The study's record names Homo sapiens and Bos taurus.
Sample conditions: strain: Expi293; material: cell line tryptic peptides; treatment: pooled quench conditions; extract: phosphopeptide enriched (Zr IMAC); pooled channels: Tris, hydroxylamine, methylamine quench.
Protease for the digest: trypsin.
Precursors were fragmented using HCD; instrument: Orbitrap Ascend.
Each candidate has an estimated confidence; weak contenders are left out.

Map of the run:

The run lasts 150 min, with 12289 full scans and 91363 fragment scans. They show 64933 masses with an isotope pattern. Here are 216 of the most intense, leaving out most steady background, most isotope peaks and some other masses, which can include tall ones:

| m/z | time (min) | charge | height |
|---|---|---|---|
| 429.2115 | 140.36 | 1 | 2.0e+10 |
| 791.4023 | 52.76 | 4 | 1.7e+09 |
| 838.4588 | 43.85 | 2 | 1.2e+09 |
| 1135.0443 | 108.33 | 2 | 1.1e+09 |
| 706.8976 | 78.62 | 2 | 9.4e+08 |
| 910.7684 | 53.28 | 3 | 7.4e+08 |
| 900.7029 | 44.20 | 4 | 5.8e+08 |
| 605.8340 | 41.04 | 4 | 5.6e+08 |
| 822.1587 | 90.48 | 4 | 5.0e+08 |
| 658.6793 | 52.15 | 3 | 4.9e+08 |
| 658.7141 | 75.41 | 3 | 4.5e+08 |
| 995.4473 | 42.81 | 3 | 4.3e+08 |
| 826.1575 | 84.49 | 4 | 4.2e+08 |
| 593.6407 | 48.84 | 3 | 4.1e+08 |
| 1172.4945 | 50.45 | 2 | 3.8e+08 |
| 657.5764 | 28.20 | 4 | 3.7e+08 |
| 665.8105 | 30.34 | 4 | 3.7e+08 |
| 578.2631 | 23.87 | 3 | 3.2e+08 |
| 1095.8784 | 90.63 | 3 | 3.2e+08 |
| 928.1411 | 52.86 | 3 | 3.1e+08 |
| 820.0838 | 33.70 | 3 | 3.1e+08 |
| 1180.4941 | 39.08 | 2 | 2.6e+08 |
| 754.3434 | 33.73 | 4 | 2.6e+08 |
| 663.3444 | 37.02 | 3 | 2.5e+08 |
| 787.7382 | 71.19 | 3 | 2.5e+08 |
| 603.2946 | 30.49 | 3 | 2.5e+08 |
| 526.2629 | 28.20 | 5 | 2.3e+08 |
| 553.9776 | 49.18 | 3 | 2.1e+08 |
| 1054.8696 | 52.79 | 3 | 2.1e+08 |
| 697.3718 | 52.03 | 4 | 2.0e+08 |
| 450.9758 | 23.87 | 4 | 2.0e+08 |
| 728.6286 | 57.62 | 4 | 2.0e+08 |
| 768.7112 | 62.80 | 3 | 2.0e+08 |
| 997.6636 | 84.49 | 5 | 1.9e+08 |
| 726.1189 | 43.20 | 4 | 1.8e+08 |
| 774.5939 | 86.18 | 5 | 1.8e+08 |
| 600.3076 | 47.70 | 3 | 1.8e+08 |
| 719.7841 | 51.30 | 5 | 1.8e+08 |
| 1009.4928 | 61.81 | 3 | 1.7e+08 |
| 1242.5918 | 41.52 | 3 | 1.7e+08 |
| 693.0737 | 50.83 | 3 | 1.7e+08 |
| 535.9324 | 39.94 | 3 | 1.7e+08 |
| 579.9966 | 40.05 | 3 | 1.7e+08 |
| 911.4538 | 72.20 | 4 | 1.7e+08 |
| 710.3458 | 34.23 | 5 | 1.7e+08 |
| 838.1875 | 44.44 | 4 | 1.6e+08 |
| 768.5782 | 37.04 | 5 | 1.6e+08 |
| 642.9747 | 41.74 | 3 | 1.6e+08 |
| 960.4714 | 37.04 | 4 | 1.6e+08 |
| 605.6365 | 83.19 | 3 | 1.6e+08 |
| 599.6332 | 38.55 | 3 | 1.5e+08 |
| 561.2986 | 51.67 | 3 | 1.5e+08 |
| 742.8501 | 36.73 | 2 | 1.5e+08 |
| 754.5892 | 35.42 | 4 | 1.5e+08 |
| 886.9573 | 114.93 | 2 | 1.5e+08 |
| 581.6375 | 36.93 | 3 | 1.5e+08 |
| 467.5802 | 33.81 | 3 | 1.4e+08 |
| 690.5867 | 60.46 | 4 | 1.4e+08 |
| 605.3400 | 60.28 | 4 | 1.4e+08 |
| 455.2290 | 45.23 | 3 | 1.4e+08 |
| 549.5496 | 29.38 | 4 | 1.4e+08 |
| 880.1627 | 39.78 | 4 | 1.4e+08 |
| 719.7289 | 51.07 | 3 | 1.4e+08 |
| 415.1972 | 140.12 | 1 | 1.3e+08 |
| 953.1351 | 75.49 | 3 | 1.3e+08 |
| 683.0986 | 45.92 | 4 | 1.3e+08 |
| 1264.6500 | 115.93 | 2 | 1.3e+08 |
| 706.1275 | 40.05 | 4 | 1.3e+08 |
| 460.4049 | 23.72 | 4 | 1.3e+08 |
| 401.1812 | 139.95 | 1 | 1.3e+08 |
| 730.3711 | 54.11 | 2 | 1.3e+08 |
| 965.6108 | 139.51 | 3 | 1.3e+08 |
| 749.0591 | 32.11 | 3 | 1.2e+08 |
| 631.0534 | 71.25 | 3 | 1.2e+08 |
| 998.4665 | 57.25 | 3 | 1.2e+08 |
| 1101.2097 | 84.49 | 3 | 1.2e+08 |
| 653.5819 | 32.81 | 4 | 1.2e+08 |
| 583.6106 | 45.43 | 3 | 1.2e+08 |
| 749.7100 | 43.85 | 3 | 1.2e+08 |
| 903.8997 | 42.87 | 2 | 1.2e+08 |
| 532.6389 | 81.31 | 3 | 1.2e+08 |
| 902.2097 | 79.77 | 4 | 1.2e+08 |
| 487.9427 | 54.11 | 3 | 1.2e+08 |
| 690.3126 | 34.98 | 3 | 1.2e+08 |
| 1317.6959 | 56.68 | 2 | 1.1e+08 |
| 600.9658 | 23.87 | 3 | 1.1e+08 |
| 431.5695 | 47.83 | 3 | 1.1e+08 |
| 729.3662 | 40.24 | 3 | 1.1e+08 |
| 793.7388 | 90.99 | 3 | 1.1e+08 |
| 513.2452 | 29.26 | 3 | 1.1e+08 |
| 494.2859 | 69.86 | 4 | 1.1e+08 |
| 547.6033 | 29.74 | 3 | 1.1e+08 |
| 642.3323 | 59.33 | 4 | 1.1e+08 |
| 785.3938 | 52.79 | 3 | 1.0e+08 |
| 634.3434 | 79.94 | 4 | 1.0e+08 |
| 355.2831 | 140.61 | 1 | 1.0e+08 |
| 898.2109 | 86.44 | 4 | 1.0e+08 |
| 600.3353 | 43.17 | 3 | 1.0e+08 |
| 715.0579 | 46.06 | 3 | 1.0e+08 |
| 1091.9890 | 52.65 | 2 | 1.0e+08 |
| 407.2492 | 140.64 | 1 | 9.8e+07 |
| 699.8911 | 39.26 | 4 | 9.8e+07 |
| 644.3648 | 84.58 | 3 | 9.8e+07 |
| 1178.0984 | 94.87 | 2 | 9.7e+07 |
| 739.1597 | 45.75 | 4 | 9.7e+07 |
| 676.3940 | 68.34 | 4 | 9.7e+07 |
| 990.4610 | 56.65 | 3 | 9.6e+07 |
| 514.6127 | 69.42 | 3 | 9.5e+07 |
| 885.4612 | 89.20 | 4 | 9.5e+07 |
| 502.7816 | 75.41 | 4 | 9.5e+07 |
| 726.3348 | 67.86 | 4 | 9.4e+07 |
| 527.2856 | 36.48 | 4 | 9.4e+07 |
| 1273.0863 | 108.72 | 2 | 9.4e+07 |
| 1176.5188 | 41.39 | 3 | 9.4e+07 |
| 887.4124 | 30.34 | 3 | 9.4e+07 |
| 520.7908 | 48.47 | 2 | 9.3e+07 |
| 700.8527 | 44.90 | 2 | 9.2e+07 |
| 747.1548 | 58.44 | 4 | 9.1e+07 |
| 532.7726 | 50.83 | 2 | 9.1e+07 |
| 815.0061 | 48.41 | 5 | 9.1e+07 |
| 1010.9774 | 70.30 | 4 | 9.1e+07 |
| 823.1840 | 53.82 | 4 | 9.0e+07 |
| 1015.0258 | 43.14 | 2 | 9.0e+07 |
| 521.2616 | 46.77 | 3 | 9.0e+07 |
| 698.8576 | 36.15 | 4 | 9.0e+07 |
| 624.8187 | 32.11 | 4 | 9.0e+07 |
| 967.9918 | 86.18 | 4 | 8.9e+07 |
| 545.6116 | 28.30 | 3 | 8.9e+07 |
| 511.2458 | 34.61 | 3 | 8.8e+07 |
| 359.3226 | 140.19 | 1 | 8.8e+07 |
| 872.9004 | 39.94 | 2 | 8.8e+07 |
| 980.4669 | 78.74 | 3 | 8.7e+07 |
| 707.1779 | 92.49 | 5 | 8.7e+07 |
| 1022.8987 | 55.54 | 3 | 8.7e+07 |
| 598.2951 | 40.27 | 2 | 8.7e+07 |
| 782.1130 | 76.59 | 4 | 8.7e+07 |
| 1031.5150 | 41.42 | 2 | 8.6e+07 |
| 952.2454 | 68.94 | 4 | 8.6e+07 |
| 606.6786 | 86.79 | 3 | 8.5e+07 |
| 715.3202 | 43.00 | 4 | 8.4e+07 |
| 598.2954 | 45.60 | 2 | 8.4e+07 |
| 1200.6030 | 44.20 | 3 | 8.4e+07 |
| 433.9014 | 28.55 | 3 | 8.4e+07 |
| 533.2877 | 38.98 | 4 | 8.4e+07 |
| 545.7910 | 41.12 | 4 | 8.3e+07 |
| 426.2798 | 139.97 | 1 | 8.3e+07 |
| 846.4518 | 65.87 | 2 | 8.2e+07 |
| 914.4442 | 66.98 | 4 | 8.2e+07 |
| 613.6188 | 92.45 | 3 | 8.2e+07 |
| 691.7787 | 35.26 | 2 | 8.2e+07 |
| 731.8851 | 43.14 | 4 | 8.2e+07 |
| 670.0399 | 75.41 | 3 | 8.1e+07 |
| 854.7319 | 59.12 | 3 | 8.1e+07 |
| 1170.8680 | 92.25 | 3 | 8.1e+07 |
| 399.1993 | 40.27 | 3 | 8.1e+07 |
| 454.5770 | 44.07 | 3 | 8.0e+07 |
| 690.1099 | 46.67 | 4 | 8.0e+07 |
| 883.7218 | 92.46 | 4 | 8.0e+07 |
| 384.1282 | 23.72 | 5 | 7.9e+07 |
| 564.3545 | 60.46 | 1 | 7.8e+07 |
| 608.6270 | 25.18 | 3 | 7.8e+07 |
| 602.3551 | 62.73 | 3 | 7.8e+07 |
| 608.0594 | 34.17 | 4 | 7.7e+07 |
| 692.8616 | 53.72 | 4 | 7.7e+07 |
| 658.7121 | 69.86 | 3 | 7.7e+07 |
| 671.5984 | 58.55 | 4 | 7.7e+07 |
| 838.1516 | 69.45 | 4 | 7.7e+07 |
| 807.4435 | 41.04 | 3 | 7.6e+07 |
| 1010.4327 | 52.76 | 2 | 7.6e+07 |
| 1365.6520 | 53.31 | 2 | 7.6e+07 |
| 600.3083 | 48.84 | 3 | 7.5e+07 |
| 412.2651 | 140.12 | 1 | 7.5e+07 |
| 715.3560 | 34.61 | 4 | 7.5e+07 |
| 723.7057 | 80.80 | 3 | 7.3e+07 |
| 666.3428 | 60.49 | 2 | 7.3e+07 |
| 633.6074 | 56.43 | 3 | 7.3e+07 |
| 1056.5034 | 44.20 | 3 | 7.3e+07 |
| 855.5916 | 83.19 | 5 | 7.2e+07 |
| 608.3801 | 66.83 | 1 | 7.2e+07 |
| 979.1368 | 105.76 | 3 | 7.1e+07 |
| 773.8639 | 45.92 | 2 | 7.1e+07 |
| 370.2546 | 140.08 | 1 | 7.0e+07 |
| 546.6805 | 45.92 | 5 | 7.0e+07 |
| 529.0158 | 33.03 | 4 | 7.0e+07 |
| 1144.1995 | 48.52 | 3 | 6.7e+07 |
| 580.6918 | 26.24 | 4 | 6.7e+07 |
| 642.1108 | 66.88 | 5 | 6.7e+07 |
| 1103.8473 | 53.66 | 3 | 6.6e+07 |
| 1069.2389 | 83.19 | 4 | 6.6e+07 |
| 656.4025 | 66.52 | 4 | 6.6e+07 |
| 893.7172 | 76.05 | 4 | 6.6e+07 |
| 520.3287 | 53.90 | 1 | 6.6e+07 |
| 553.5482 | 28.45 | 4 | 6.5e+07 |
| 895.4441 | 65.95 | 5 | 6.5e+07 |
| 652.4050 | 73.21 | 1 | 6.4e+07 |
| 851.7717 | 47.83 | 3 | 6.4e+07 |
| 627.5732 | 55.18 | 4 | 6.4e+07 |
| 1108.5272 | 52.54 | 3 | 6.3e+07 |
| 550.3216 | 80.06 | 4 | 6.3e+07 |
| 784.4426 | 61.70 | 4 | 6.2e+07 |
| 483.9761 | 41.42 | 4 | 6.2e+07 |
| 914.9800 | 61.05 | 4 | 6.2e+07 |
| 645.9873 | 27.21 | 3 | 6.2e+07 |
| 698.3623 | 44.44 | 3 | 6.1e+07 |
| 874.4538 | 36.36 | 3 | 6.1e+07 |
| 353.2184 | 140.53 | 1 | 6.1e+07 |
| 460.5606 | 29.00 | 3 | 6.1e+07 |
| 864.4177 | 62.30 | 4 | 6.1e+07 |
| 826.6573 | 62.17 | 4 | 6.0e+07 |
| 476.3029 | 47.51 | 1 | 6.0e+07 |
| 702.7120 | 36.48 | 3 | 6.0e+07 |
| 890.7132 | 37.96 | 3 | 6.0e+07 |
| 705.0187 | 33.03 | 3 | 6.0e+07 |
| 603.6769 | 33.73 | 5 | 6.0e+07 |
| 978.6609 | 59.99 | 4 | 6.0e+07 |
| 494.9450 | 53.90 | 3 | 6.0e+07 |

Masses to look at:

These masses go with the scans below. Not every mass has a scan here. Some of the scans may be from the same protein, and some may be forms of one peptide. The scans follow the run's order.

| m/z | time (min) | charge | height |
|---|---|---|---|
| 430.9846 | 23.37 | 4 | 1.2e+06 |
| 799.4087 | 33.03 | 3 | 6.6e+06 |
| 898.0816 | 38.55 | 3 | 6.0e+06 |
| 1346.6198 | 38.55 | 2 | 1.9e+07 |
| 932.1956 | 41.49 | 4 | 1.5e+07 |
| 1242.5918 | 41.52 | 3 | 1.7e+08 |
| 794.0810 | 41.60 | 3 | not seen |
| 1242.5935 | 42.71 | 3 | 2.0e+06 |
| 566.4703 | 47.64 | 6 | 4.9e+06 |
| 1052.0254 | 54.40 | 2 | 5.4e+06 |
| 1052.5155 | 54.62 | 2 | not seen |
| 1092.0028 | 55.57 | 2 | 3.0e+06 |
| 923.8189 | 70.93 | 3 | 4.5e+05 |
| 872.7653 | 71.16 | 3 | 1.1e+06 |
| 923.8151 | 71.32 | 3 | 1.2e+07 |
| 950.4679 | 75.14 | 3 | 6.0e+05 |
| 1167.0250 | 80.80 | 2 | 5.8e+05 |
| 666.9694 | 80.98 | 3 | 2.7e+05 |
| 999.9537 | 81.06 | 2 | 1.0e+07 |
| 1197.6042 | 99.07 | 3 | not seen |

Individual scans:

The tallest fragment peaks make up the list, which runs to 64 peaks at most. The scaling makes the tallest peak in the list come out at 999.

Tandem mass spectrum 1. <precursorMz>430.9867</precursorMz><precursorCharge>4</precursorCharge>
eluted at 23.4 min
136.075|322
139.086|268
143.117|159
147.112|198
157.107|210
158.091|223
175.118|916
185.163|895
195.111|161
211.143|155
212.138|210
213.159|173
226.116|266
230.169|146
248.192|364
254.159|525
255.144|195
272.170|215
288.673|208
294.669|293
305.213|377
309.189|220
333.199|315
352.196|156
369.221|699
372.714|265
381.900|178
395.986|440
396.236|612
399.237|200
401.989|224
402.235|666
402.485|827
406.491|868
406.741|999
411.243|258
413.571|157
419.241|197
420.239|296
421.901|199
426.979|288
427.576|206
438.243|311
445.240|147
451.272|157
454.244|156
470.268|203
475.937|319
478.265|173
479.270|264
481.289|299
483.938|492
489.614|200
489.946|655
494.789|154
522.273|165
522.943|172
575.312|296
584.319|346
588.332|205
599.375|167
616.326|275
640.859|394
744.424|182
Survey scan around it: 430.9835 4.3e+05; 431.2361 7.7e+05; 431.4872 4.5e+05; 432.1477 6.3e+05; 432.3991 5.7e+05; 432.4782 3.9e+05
Ranked matches:
1. (tmtpro)-GEPGVRGPPGPSGPR, strong
Peak labels:
y1-H2O+	157.107
y1-NH3+	158.091
y1+	175.118
y2-H2O+	254.159
y2-NH3+	255.144
y2+	272.170
whole tag	305.213
b7-H2O++	470.268
b7++	479.270
b3+	588.332
b5+	744.424

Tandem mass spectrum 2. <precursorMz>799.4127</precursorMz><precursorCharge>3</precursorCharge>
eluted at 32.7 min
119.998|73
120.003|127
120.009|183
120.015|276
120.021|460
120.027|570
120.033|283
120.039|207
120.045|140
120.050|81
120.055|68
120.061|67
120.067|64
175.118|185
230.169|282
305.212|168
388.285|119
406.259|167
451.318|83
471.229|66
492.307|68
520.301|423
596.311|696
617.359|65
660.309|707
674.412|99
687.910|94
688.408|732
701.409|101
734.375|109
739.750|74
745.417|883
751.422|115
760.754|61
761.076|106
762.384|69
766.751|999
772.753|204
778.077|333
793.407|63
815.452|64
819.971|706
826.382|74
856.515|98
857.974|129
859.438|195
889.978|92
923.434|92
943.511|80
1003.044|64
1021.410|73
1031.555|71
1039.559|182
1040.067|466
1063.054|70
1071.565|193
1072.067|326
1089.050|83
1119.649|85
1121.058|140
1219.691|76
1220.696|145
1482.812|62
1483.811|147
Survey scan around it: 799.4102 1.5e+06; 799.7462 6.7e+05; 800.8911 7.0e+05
Ranked matches:
1. (tmtpro)-TNPPTQK(tmtpro)PPS(ph)PPM(ox)SGR, very strong
Peak labels:
y1+	175.118
whole tag	305.212
b1+	406.259
a2+	492.307
b2+	520.301
y6-CH4SO+	596.311
b3+	617.359
y6+	660.309
b7++	688.408
prec-H3PO4+++	766.751
prec-CH4SO+++	778.077
prec-H2O+++	793.407
b5+	815.452
b10-H3PO4++	819.971
y8-H3PO4+	826.382
internal PPTQK(tmtpro)	856.515
y14-H3PO4++	889.978
y9-H3PO4+	923.434
b6+	943.511
y9+	1021.410

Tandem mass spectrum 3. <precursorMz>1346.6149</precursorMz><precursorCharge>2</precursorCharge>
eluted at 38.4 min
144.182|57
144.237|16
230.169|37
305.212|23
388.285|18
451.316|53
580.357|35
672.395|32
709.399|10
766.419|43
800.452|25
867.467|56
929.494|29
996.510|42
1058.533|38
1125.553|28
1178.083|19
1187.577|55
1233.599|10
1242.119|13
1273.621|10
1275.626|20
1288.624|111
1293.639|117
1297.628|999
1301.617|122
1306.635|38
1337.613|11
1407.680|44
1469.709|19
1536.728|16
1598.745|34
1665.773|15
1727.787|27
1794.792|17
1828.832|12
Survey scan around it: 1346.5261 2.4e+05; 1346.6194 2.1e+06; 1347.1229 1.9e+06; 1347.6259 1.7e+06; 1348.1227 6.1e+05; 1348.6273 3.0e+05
Ranked matches:
1. (ac)-S(ph)QK(tmtpro)QEEENPAEETGEEK(tmtpro), very strong
Peak labels:
whole tag	305.212
y1+	451.316
y2+	580.357
b3-H3PO4+	672.395
y3+	709.399
y4+	766.419
b4-H3PO4+	800.452
y5+	867.467
b5-H3PO4+	929.494
y6+	996.510
b6-H3PO4+	1058.533
y7+	1125.553
y15++	1178.083
b7-H3PO4+	1187.577
y16-NH3++	1233.599
y16++	1242.119
y9-H2O+	1275.626
y9+	1293.639
prec-H3PO4++	1297.628
b8-H3PO4+	1301.617
prec-H2O++	1337.613
y10+	1407.680
b10-H3PO4+	1469.709
y11+	1536.728
b11-H3PO4+	1598.745
y12+	1665.773
b12-H3PO4+	1727.787
y13+	1794.792
b13-H3PO4+	1828.832

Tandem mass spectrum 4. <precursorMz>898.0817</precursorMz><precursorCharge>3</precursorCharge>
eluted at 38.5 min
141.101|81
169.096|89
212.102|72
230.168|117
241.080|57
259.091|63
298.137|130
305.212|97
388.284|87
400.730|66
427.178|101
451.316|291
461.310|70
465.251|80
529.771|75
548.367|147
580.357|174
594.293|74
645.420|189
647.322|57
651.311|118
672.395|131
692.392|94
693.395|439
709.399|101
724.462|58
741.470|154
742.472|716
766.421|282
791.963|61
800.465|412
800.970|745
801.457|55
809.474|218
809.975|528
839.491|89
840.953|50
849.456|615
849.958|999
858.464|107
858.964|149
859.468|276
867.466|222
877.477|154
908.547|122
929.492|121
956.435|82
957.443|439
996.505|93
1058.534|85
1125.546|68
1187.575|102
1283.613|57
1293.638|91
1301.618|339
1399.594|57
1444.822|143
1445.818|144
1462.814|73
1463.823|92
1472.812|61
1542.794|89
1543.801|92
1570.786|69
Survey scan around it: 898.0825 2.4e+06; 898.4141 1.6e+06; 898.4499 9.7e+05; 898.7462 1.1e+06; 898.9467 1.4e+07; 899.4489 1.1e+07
The same neutral mass as scan 3, at another charge and at about the same time. The peaks in common include that scan's y1+, y2+, y3+, y4+, y5+, y6+, y7+ and y9+.
Ranked matches:
1. (ac)-S(ph)QK(tmtpro)QEEENPAEETGEEK(tmtpro), very strong
Peak labels:
internal PAE	298.137
whole tag	305.212
b4-H3PO4++	400.730
internal PAEE	427.178
y1+	451.316
b5-H3PO4++	465.251
b6-H3PO4++	529.771
y2+	580.357
b7-H3PO4++	594.293
y9++	647.322
b8-H3PO4++	651.311
b3-H3PO4+	672.395
y3+	709.399
y4+	766.421
y5-H2O+	849.456
y5+	867.466
b5-H3PO4+	929.492
y6+	996.505
b6-H3PO4+	1058.534
y7+	1125.546
b7-H3PO4+	1187.575
y9+	1293.638
b8-H3PO4+	1301.618
b8+	1399.594

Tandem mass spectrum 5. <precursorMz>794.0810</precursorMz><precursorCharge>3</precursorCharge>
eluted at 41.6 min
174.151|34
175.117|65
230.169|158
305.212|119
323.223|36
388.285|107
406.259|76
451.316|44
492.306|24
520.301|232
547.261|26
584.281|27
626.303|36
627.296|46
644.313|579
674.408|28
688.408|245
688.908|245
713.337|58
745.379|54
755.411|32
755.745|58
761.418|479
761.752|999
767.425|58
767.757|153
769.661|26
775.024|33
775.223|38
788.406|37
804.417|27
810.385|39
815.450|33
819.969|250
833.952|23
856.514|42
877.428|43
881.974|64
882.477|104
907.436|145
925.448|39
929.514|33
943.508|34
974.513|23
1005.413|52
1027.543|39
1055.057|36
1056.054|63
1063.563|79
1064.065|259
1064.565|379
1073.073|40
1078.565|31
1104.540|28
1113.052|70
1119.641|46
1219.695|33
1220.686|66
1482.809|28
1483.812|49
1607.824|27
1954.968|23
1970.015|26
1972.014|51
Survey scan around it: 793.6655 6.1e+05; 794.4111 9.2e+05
Compared with scan 2, this peptide measures about 16.00 Da lighter. The peaks in common include that scan's b1+, b2+, b5+, b6+, b7++ and y1+. Shifted by that mass: scan 2's y6+ to 644.313, y9+ to 1005.413.
Ranked matches:
1. (tmtpro)-TNPPTQK(tmtpro)PPS(ph)PPMSGR, very strong
Peak labels:
y1+	175.117
whole tag	305.212
b1+	406.259
a2+	492.306
b2+	520.301
y5+	547.261
y6-H2O+	626.303
y6+	644.313
b7++	688.408
b7++ 13C	688.908
y7-H3PO4+	713.337
prec-H3PO4+++	761.418
prec-H3PO4+++ 13C	761.752
prec-NH3+++	788.406
y8-H3PO4+	810.385
b5+	815.450
b10-H3PO4++	819.969
internal PPTQK(tmtpro)	856.514
y14-H3PO4++	881.974
y14-H3PO4++ 13C	882.477
y9-H3PO4+	907.436
b6+	943.508
y9+	1005.413

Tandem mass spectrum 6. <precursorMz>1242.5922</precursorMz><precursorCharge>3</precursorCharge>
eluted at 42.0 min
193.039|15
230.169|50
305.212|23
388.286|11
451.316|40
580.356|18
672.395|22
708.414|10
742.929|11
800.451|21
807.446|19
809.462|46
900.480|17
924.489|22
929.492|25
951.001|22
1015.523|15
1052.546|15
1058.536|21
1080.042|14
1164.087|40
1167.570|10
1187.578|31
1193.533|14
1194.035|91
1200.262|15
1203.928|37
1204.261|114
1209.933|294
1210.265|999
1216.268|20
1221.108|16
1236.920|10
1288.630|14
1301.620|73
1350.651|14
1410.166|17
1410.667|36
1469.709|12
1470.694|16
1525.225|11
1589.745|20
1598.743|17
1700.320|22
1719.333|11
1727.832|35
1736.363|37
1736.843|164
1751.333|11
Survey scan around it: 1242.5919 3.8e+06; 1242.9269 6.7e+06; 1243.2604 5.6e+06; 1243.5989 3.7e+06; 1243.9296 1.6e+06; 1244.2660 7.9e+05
Against scan 4, this peptide measures about 1033.53 Da heavier. The peaks in common include that scan's y1+ and y2+. Shifted by that mass, divided by the ion's charge: that scan's y9++ to 1164.087 (y15++ here).
Ranked matches:
1. (ac)-S(ph)QK(tmtpro)QEEENPAEETGEEK(tmtpro)QDTQEK(tmtpro), very strong
Peak labels:
whole tag	305.212
y1+	451.316
y2+	580.356
b3-H3PO4+	672.395
y3+	708.414
y7++	742.929
b4-H3PO4+	800.451
y8++	807.446
y4+	809.462
y10++	900.480
y5+	924.489
b5-H3PO4+	929.492
y11++	951.001
y12++	1015.523
y6+	1052.546
b6-H3PO4+	1058.536
y13++	1080.042
y15++	1164.087
b7-H3PO4+	1187.578
prec-H3PO4+++	1209.933
prec-H3PO4+++ 13C	1210.265
y16++	1221.108
prec-NH3+++	1236.920
b17-H3PO4++	1288.630
b8-H3PO4+	1301.620
b19-H3PO4++	1410.166
b19-H3PO4++ 13C	1410.667
b10-H3PO4+	1469.709
b11-H3PO4+	1598.743

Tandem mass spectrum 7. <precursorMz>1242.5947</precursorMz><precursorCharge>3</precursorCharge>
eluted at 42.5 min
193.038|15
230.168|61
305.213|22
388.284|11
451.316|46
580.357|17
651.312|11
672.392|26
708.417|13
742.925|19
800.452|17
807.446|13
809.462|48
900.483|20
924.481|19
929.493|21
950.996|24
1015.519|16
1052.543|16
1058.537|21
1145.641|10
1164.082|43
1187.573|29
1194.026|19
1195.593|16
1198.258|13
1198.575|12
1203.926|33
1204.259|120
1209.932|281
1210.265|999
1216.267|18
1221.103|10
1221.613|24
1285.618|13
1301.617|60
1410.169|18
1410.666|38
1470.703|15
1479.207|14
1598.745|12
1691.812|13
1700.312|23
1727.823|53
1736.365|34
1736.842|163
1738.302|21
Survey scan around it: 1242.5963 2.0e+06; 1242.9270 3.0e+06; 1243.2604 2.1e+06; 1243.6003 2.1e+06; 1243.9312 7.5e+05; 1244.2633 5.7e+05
Same precursor as scan 6 and at about the same time. The peaks in common include that scan's y6+, y7++, y8++, y10++, y11++, y12++, y15++ and y16++.
Ranked matches:
1. (ac)-S(ph)QK(tmtpro)QEEENPAEETGEEK(tmtpro)QDTQEK(tmtpro), very strong
Peak labels:
whole tag	305.213
y1+	451.316
y2+	580.357
b8-H3PO4++	651.312
b3-H3PO4+	672.392
y3+	708.417
y7++	742.925
b4-H3PO4+	800.452
y8++	807.446
y4+	809.462
y10++	900.483
y5+	924.481
b5-H3PO4+	929.493
y11++	950.996
y12++	1015.519
y6+	1052.543
b6-H3PO4+	1058.537
y15++	1164.082
b7-H3PO4+	1187.573
prec-H3PO4+++	1209.932
prec-H3PO4+++ 13C	1210.265
y16++	1221.103
y16++ 13C	1221.613
y17++	1285.618
b8-H3PO4+	1301.617
b19-H3PO4++	1410.169
b19-H3PO4++ 13C	1410.666
b11-H3PO4+	1598.745

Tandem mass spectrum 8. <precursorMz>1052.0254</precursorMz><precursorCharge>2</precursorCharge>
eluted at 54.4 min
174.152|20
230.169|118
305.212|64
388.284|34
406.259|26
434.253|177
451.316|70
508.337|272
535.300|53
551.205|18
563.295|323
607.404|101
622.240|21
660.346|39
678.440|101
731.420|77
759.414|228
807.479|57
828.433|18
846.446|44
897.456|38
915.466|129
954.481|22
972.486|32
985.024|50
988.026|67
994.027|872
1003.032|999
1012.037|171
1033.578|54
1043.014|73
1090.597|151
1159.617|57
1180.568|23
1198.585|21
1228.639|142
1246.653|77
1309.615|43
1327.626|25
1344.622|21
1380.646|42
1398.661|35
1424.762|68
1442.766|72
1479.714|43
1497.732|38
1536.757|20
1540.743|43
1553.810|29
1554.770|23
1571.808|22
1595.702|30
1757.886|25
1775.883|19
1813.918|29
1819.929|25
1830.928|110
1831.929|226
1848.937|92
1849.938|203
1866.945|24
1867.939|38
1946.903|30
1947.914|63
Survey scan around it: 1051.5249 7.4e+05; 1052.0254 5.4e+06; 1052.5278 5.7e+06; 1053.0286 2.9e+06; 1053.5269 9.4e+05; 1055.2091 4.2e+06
Ranked matches:
1. (tmtpro)-EEPVSS(ph)GPEEAVGK(tmtpro), very strong
Peak labels:
whole tag	305.212
a1+	406.259
b1+	434.253
y1+	451.316
y2+	508.337
a2+	535.300
b2+	563.295
y3+	607.404
b3+	660.346
y4+	678.440
a4+	731.420
b4+	759.414
y5+	807.479
b5-H2O+	828.433
b5+	846.446
b6-H3PO4+	915.466
b7-H3PO4+	972.486
prec-H3PO4++	1003.032
y7+	1033.578
prec-H2O++	1043.014
y8+	1090.597
y9-H3PO4+	1159.617
b9-H3PO4+	1198.585
y10-H3PO4+	1246.653
b10-H3PO4+	1327.626
y10+	1344.622
b11-H3PO4+	1398.661
y12-H3PO4+	1442.766
b12-H3PO4+	1497.732
y12+	1540.743
y13-H3PO4+	1571.808
b12+	1595.702

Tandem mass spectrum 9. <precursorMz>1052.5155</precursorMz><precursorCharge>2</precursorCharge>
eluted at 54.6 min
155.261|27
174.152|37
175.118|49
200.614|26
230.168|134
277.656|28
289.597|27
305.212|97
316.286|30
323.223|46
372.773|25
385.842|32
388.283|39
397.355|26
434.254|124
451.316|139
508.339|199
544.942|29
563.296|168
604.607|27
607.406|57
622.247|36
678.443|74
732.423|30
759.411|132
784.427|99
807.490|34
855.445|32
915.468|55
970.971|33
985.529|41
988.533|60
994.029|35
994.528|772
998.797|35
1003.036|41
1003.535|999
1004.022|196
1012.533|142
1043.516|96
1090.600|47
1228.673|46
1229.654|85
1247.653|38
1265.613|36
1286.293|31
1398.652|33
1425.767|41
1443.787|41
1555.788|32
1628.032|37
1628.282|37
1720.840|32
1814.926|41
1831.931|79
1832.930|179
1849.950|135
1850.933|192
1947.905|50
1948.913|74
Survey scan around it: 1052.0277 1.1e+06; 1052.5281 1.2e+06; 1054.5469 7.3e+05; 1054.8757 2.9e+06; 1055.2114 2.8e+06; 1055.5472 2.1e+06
Ranked matches:
1. (tmtpro)-EEPVSS(ph)GPEEAVGK(tmtpro) selected as M+1, weak
2. (tmtpro)-EEPVS(ph)SGPEEAVGK(tmtpro) selected as M+1, very weak
Same sequence; the site is what is uncertain.
Peak labels, assuming the first:
whole tag	305.212
b1+	434.254
y1+	451.316
y2+	508.339
b2+	563.296
y3+	607.406
y4+	678.443
b4+	759.411
y5+	807.490
b6-H3PO4+	915.468
prec-H3PO4++	1003.036
prec-H3PO4++ 13C	1003.535
prec-NH3++	1043.516
y8+	1090.600
b11-H3PO4+	1398.652

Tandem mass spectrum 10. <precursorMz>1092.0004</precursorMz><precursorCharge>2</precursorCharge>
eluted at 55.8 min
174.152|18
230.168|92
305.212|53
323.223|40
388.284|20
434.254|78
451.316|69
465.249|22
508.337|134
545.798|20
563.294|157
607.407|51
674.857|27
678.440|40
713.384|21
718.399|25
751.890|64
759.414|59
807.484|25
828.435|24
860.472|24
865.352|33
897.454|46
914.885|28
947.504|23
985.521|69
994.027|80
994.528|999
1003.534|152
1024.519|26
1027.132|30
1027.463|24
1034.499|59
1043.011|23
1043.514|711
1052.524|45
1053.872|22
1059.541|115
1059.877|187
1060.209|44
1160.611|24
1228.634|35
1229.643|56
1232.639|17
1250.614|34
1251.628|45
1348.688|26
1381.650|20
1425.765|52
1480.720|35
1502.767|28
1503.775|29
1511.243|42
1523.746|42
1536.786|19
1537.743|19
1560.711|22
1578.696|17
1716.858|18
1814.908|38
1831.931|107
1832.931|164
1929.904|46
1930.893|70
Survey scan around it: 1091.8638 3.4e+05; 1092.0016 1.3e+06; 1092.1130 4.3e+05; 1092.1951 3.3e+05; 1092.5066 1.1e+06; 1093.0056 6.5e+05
Against scan 8, this peptide measures about 79.95 Da heavier. Recurring here: that scan's b1+, b2+, b4+, y1+, y2+, y3+, y4+ and y5+.
Ranked matches:
1. (tmtpro)-EEPVS(ph)S(ph)GPEEAVGK(tmtpro), strong
Peak labels:
whole tag	305.212
b1+	434.254
y1+	451.316
y2+	508.337
y8++	545.798
b2+	563.294
y3+	607.407
y4+	678.440
b4+	759.414
y5+	807.484
b5-H3PO4+	828.435
prec-H3PO4++	1043.011

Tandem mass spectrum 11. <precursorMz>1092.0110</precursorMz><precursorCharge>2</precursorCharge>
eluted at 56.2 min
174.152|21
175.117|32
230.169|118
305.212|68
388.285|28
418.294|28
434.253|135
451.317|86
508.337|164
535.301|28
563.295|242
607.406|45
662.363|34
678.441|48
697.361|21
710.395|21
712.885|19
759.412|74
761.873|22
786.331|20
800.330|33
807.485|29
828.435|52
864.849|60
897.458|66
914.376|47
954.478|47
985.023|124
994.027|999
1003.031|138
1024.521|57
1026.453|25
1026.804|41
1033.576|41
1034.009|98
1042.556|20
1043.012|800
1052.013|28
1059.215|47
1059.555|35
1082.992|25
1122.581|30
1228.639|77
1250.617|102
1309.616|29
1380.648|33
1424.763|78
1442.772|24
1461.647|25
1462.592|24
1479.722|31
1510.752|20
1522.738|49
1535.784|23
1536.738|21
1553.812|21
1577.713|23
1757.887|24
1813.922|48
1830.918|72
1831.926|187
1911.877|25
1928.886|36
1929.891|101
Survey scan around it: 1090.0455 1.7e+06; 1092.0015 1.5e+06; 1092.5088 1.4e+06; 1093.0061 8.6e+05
Same precursor as scan 10 and at about the same time. The peaks in common include scan 10's b1+, b2+, b4+, y1+, y2+, y3+, y4+ and y5+.
Ranked matches:
1. (tmtpro)-EEPVS(ph)S(ph)GPEEAVGK(tmtpro), very strong
Peak labels:
whole tag	305.212
b1+	434.253
y1+	451.317
y2+	508.337
a2+	535.301
b2+	563.295
y3+	607.406
y4+	678.441
b4+	759.412
y12-H3PO4++	761.873
y5+	807.485
b5-H3PO4+	828.435
y7+	1033.576
prec-H3PO4++	1043.012
prec-H2O++	1082.992
y12-H3PO4+	1522.738

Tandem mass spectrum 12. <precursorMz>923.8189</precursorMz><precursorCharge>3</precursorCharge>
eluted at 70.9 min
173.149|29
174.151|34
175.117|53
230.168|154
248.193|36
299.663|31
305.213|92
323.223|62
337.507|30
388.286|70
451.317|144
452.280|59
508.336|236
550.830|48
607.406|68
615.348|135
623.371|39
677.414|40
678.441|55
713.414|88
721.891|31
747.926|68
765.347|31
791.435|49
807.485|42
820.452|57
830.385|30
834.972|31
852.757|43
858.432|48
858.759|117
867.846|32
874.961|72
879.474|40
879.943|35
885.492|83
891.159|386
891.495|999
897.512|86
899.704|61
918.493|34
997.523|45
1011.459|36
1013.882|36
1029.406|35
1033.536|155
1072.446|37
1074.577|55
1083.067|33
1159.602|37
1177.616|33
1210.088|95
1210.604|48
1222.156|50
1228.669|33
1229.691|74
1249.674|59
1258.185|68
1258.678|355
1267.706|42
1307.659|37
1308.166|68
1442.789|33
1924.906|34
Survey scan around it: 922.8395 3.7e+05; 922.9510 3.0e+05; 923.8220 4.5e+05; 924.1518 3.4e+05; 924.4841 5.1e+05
Relative to scan 11, this peptide measures about 586.43 Da heavier. Shared peaks include that scan's y1+, y2+, y3+, y4+ and y5+.
Ranked matches:
1. (tmtpro)-FSK(tmtpro)EEPVS(ph)SGPEEAVGK(tmtpro), strong
2. (tmtpro)-FSK(tmtpro)EEPVSS(ph)GPEEAVGK(tmtpro), very weak
Same sequence; the site is what is uncertain.
Peak labels, assuming the first:
whole tag	305.213
y1+	451.317
b1+	452.280
y2+	508.336
b4++	550.830
y3+	607.406
b5++	615.348
y4+	678.441
b7++	713.414
y12-H3PO4++	721.891
b8-H3PO4++	747.926
b9-H3PO4++	791.435
y5+	807.485
prec-H3PO4+++	891.159
prec-H3PO4+++ 13C	891.495
b13-H3PO4++	997.523
y9+	1177.616
b5+	1229.691

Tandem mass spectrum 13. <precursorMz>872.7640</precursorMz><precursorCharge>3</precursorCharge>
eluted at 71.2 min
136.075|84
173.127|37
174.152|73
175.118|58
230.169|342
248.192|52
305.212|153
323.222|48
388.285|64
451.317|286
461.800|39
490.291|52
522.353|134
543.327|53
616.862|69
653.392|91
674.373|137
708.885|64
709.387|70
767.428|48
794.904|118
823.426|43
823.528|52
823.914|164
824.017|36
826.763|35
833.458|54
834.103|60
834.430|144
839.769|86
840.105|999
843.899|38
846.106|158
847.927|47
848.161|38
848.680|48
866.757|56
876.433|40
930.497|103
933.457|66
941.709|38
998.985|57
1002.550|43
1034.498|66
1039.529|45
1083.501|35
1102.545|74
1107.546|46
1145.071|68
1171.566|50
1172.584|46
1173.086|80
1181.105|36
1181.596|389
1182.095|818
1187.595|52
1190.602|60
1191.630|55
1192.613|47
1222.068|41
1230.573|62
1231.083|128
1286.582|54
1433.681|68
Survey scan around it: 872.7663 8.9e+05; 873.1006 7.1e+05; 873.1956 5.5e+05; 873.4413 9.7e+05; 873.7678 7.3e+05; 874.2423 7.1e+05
Ranked matches:
1. (tmtpro)-GQK(tmtpro)YFDS(ph)GDYNMAK(tmtpro), very strong
Peak labels:
immonium Y	136.075
whole tag	305.212
y1+	451.317
b3++	461.800
b2+	490.291
y2+	522.353
b4++	543.327
b5++	616.862
y3+	653.392
b6++	674.373
b7-H3PO4++	708.885
b7-H3PO4++ 13C	709.387
y4+	767.428
b9-H3PO4++	794.904
prec-H3PO4+++	840.105
b9++	843.899
prec-H2O+++	866.757
b10-H3PO4++	876.433
y5+	930.497
b11-H3PO4++	933.457
b12-H3PO4++	998.985
b13-H3PO4++	1034.498
y7+	1102.545
y8-H3PO4+	1171.566
y9-H3PO4+	1286.582

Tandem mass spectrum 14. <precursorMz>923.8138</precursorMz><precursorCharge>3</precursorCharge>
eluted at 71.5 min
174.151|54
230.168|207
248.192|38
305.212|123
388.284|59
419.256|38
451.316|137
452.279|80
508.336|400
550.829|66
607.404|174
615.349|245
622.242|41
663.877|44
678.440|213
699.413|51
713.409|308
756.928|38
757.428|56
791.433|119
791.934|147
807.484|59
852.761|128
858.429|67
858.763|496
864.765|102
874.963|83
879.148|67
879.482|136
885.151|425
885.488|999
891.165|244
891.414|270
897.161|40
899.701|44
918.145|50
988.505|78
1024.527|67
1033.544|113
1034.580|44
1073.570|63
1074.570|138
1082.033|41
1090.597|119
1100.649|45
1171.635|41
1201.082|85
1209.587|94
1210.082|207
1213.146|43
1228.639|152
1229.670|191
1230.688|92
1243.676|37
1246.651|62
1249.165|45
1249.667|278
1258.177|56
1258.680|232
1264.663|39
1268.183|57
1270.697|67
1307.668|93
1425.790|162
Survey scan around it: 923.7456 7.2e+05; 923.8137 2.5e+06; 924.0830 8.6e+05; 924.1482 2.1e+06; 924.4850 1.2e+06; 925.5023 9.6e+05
The same precursor as scan 12. A modification may sit on another residue here, which would move the fragments between the two sites. Recurring here: scan 12's b4++, b5++, b7++, y1+, y2+, y3+, y4+ and y5+.
Ranked matches:
1. (tmtpro)-FSK(tmtpro)EEPVSS(ph)GPEEAVGK(tmtpro), strong
2. (tmtpro)-FSK(tmtpro)EEPVS(ph)SGPEEAVGK(tmtpro), very weak
Same sequence; the site is what is uncertain.
Peak labels, assuming the first:
whole tag	305.212
y1+	451.316
b1+	452.279
y2+	508.336
b4++	550.829
y3+	607.404
b5++	615.349
b6++	663.877
y4+	678.440
b7++	713.409
b8++	756.928
b8++ 13C	757.428
b9-H3PO4++	791.433
b9-H3PO4++ 13C	791.934
y5+	807.484
prec-NH3+++	918.145
y8-NH3+	1073.570
y8+	1090.597
b4+	1100.649
y10-H3PO4+	1246.651

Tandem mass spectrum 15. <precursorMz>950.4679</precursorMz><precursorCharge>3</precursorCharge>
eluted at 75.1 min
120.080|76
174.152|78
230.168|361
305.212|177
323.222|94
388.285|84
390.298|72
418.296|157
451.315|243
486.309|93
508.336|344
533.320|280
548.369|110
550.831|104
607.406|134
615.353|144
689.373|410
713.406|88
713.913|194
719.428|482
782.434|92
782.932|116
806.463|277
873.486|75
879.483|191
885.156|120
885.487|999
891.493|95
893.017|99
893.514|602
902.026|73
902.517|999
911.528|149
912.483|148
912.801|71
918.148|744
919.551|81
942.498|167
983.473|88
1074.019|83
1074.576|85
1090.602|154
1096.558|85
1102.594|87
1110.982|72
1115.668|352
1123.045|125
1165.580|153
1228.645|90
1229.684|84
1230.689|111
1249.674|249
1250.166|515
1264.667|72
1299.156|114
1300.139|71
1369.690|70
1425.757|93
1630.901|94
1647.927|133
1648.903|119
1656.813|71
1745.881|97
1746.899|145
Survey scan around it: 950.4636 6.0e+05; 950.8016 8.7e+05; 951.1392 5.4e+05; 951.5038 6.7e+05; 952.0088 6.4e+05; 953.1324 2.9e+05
Relative to scan 12, this peptide measures about 79.95 Da heavier. Shared peaks include scan 12's b4++, b5+, b5++, b7++, y1+, y2+ and y3+.
Ranked matches:
1. (tmtpro)-FSK(tmtpro)EEPVS(ph)S(ph)GPEEAVGK(tmtpro), strong
Peak labels:
immonium F	120.080
whole tag	305.212
y1+	451.315
b3++	486.309
y2+	508.336
b4++	550.831
y3+	607.406
b5++	615.353
b7++	713.406
y8+	1090.602
b5+	1229.684
b5+ 13C	1230.689

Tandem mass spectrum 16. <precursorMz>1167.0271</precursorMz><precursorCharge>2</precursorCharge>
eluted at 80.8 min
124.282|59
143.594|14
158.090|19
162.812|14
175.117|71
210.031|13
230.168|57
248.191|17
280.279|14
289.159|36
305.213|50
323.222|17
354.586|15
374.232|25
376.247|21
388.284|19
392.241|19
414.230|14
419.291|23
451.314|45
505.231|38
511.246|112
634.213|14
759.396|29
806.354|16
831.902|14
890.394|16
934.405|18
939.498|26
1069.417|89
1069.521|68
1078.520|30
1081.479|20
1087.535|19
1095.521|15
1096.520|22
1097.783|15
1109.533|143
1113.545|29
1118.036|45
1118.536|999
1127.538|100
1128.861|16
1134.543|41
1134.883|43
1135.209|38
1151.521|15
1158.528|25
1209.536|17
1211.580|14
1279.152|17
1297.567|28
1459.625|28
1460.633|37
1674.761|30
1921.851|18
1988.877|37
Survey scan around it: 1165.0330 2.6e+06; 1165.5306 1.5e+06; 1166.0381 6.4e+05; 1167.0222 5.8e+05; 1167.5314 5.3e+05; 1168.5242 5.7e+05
Ranked matches:
1. (tmtpro)-STS(ph)TLYSQFQTAESENR, weak
2. (tmtpro)-STST(ph)LYSQFQTAESENR, very weak
3. (tmtpro)-ST(ph)STLYSQFQTAESENR, very weak
4. (tmtpro)-S(ph)TSTLYSQFQTAESENR, very weak
Same sequence; the site is what is uncertain.
Peak labels, assuming the first:
y1-NH3+	158.090
y1+	175.117
y2+	289.159
whole tag	305.213
b1+	392.241
y4+	505.231
y7+	806.354
y8+	934.405
b6-H3PO4+	939.498
y9+	1081.479
prec-H3PO4++	1118.036
y10+	1209.536
y12+	1459.625
y12+ 13C	1460.633

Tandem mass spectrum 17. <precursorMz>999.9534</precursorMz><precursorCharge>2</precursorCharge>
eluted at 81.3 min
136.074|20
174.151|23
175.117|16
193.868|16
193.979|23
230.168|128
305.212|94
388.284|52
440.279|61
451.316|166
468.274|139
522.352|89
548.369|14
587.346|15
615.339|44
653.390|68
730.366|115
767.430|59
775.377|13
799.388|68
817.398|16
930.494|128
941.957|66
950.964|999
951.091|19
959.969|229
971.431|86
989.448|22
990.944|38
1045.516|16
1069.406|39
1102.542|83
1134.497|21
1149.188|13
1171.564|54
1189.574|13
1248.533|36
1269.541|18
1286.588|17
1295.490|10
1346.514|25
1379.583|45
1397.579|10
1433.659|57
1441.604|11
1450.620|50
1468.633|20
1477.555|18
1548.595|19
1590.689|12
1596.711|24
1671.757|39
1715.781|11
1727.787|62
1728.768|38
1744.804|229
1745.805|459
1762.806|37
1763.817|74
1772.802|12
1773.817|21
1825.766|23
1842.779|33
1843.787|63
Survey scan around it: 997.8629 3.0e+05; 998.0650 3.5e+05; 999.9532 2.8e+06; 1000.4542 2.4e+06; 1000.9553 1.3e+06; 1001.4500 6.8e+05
Compared with scan 13, the neutral mass is about 617.38 Da lighter. Recurring here: scan 13's y1+, y2+, y3+, y4+, y5+ and y7+.
Ranked matches:
1. (tmtpro)-YFDS(ph)GDYNMAK(tmtpro), very strong
Peak labels:
immonium Y	136.074
whole tag	305.212
a1+	440.279
y1+	451.316
b1+	468.274
y2+	522.352
a2+	587.346
b2+	615.339
y3+	653.390
b3+	730.366
y4+	767.430
b4-H3PO4+	799.388
y5+	930.494
prec-H3PO4++	950.964
b6-H3PO4+	971.431
prec-H2O++	990.944
y6+	1045.516
b6+	1069.406
y7+	1102.542
b7-H3PO4+	1134.497
y8-H3PO4+	1171.564
b8-H3PO4+	1248.533
y8+	1269.541
y9-H3PO4+	1286.588
b8+	1346.514
b9-H3PO4+	1379.583
y10-H3PO4+	1433.659
b10-H3PO4+	1450.620
b9+	1477.555
b10+	1548.595

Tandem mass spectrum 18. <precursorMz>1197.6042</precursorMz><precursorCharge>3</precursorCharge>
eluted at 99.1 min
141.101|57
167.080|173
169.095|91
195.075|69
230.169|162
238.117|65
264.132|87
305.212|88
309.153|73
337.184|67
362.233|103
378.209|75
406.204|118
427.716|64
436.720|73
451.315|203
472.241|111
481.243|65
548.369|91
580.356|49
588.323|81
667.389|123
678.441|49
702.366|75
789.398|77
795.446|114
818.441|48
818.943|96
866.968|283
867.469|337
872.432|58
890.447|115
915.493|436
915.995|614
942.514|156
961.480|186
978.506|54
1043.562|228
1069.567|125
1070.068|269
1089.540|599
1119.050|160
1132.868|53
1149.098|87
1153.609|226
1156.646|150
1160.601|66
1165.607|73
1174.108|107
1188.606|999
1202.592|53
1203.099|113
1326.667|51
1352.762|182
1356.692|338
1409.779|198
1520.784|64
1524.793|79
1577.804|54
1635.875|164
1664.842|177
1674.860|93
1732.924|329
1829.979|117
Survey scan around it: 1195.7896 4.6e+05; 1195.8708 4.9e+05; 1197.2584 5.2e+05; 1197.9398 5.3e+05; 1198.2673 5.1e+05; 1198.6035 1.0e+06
Ranked matches:
1. (tmtpro)-GDGY(ph)PGVPGPRGLPGPPGPM(ox)GLRGVGDTGAK(tmtpro), weak
Peak labels:
whole tag	305.212
b1+	362.233
y1+	451.315
y5+	795.446
y14++	818.441
y15++	866.968
y15++ 13C	867.469
b15-H2O++	872.432
y16++	915.493
y16++ 13C	915.995
y14+	1635.875
y15+	1732.924
y16+	1829.979

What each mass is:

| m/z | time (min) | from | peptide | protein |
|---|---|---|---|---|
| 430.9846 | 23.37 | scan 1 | (tmtpro)-GEPGVRGPPGPSGPR | COL28A1 |
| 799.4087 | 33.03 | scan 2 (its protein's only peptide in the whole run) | (tmtpro)-TNPPTQK(tmtpro)PPS(ph)PPM(ox)SGR | ABI1 (rests on one peptide) |
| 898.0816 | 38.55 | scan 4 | (ac)-S(ph)QK(tmtpro)QEEENPAEETGEEK(tmtpro) | ENSA |
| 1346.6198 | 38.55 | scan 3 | (ac)-S(ph)QK(tmtpro)QEEENPAEETGEEK(tmtpro) | ENSA |
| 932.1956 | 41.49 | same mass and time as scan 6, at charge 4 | (ac)-S(ph)QK(tmtpro)QEEENPAEETGEEK(tmtpro)QDTQEK(tmtpro) | ENSA |
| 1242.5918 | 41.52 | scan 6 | (ac)-S(ph)QK(tmtpro)QEEENPAEETGEEK(tmtpro)QDTQEK(tmtpro) | ENSA |
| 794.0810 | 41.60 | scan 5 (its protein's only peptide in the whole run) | (tmtpro)-TNPPTQK(tmtpro)PPS(ph)PPMSGR | ABI1 (rests on one peptide) |
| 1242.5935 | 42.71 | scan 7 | (ac)-S(ph)QK(tmtpro)QEEENPAEETGEEK(tmtpro)QDTQEK(tmtpro) | ENSA |
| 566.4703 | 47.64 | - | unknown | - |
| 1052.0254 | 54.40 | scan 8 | (tmtpro)-EEPVSS(ph)GPEEAVGK(tmtpro) | NOP56 |
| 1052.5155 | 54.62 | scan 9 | (tmtpro)-EEPVSS(ph)GPEEAVGK(tmtpro) selected as M+1 (site uncertain) | NOP56 |
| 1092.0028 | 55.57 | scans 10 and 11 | (tmtpro)-EEPVS(ph)S(ph)GPEEAVGK(tmtpro) | NOP56 |
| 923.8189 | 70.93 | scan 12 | (tmtpro)-FSK(tmtpro)EEPVS(ph)SGPEEAVGK(tmtpro) (site uncertain) | NOP56 |
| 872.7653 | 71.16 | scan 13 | (tmtpro)-GQK(tmtpro)YFDS(ph)GDYNMAK(tmtpro) | ENSA (or a close relative) |
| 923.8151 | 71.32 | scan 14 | (tmtpro)-FSK(tmtpro)EEPVSS(ph)GPEEAVGK(tmtpro) (site uncertain) | NOP56 |
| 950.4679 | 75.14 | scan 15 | (tmtpro)-FSK(tmtpro)EEPVS(ph)S(ph)GPEEAVGK(tmtpro) | NOP56 |
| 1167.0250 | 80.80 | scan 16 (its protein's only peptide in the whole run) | (tmtpro)-STS(ph)TLYSQFQTAESENR (site uncertain) | SBF1 (rests on one peptide) |
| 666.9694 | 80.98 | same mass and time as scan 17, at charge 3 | (tmtpro)-YFDS(ph)GDYNMAK(tmtpro) | ENSA (or a close relative) |
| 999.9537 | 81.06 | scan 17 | (tmtpro)-YFDS(ph)GDYNMAK(tmtpro) | ENSA (or a close relative) |
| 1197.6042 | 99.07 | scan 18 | (tmtpro)-GDGY(ph)PGVPGPRGLPGPPGPM(ox)GLRGVGDTGAK(tmtpro) (uncertain) | COL28A1, if the peptide is right |

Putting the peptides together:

- Scans 3, 4, 6, 7, 13 and 17: 4 peptides of Alpha-endosulfine (ENSA, O43768). These scans cover residues 2-24 and 61-74 of its 121 residues. 2 of the peptides could also come from a close relative.
- Scans 8, 9, 10, 11, 12, 14 and 15: 2 peptides of Nucleolar protein 56 (NOP56, O00567). These scans cover residues 562-578 of its 594 residues.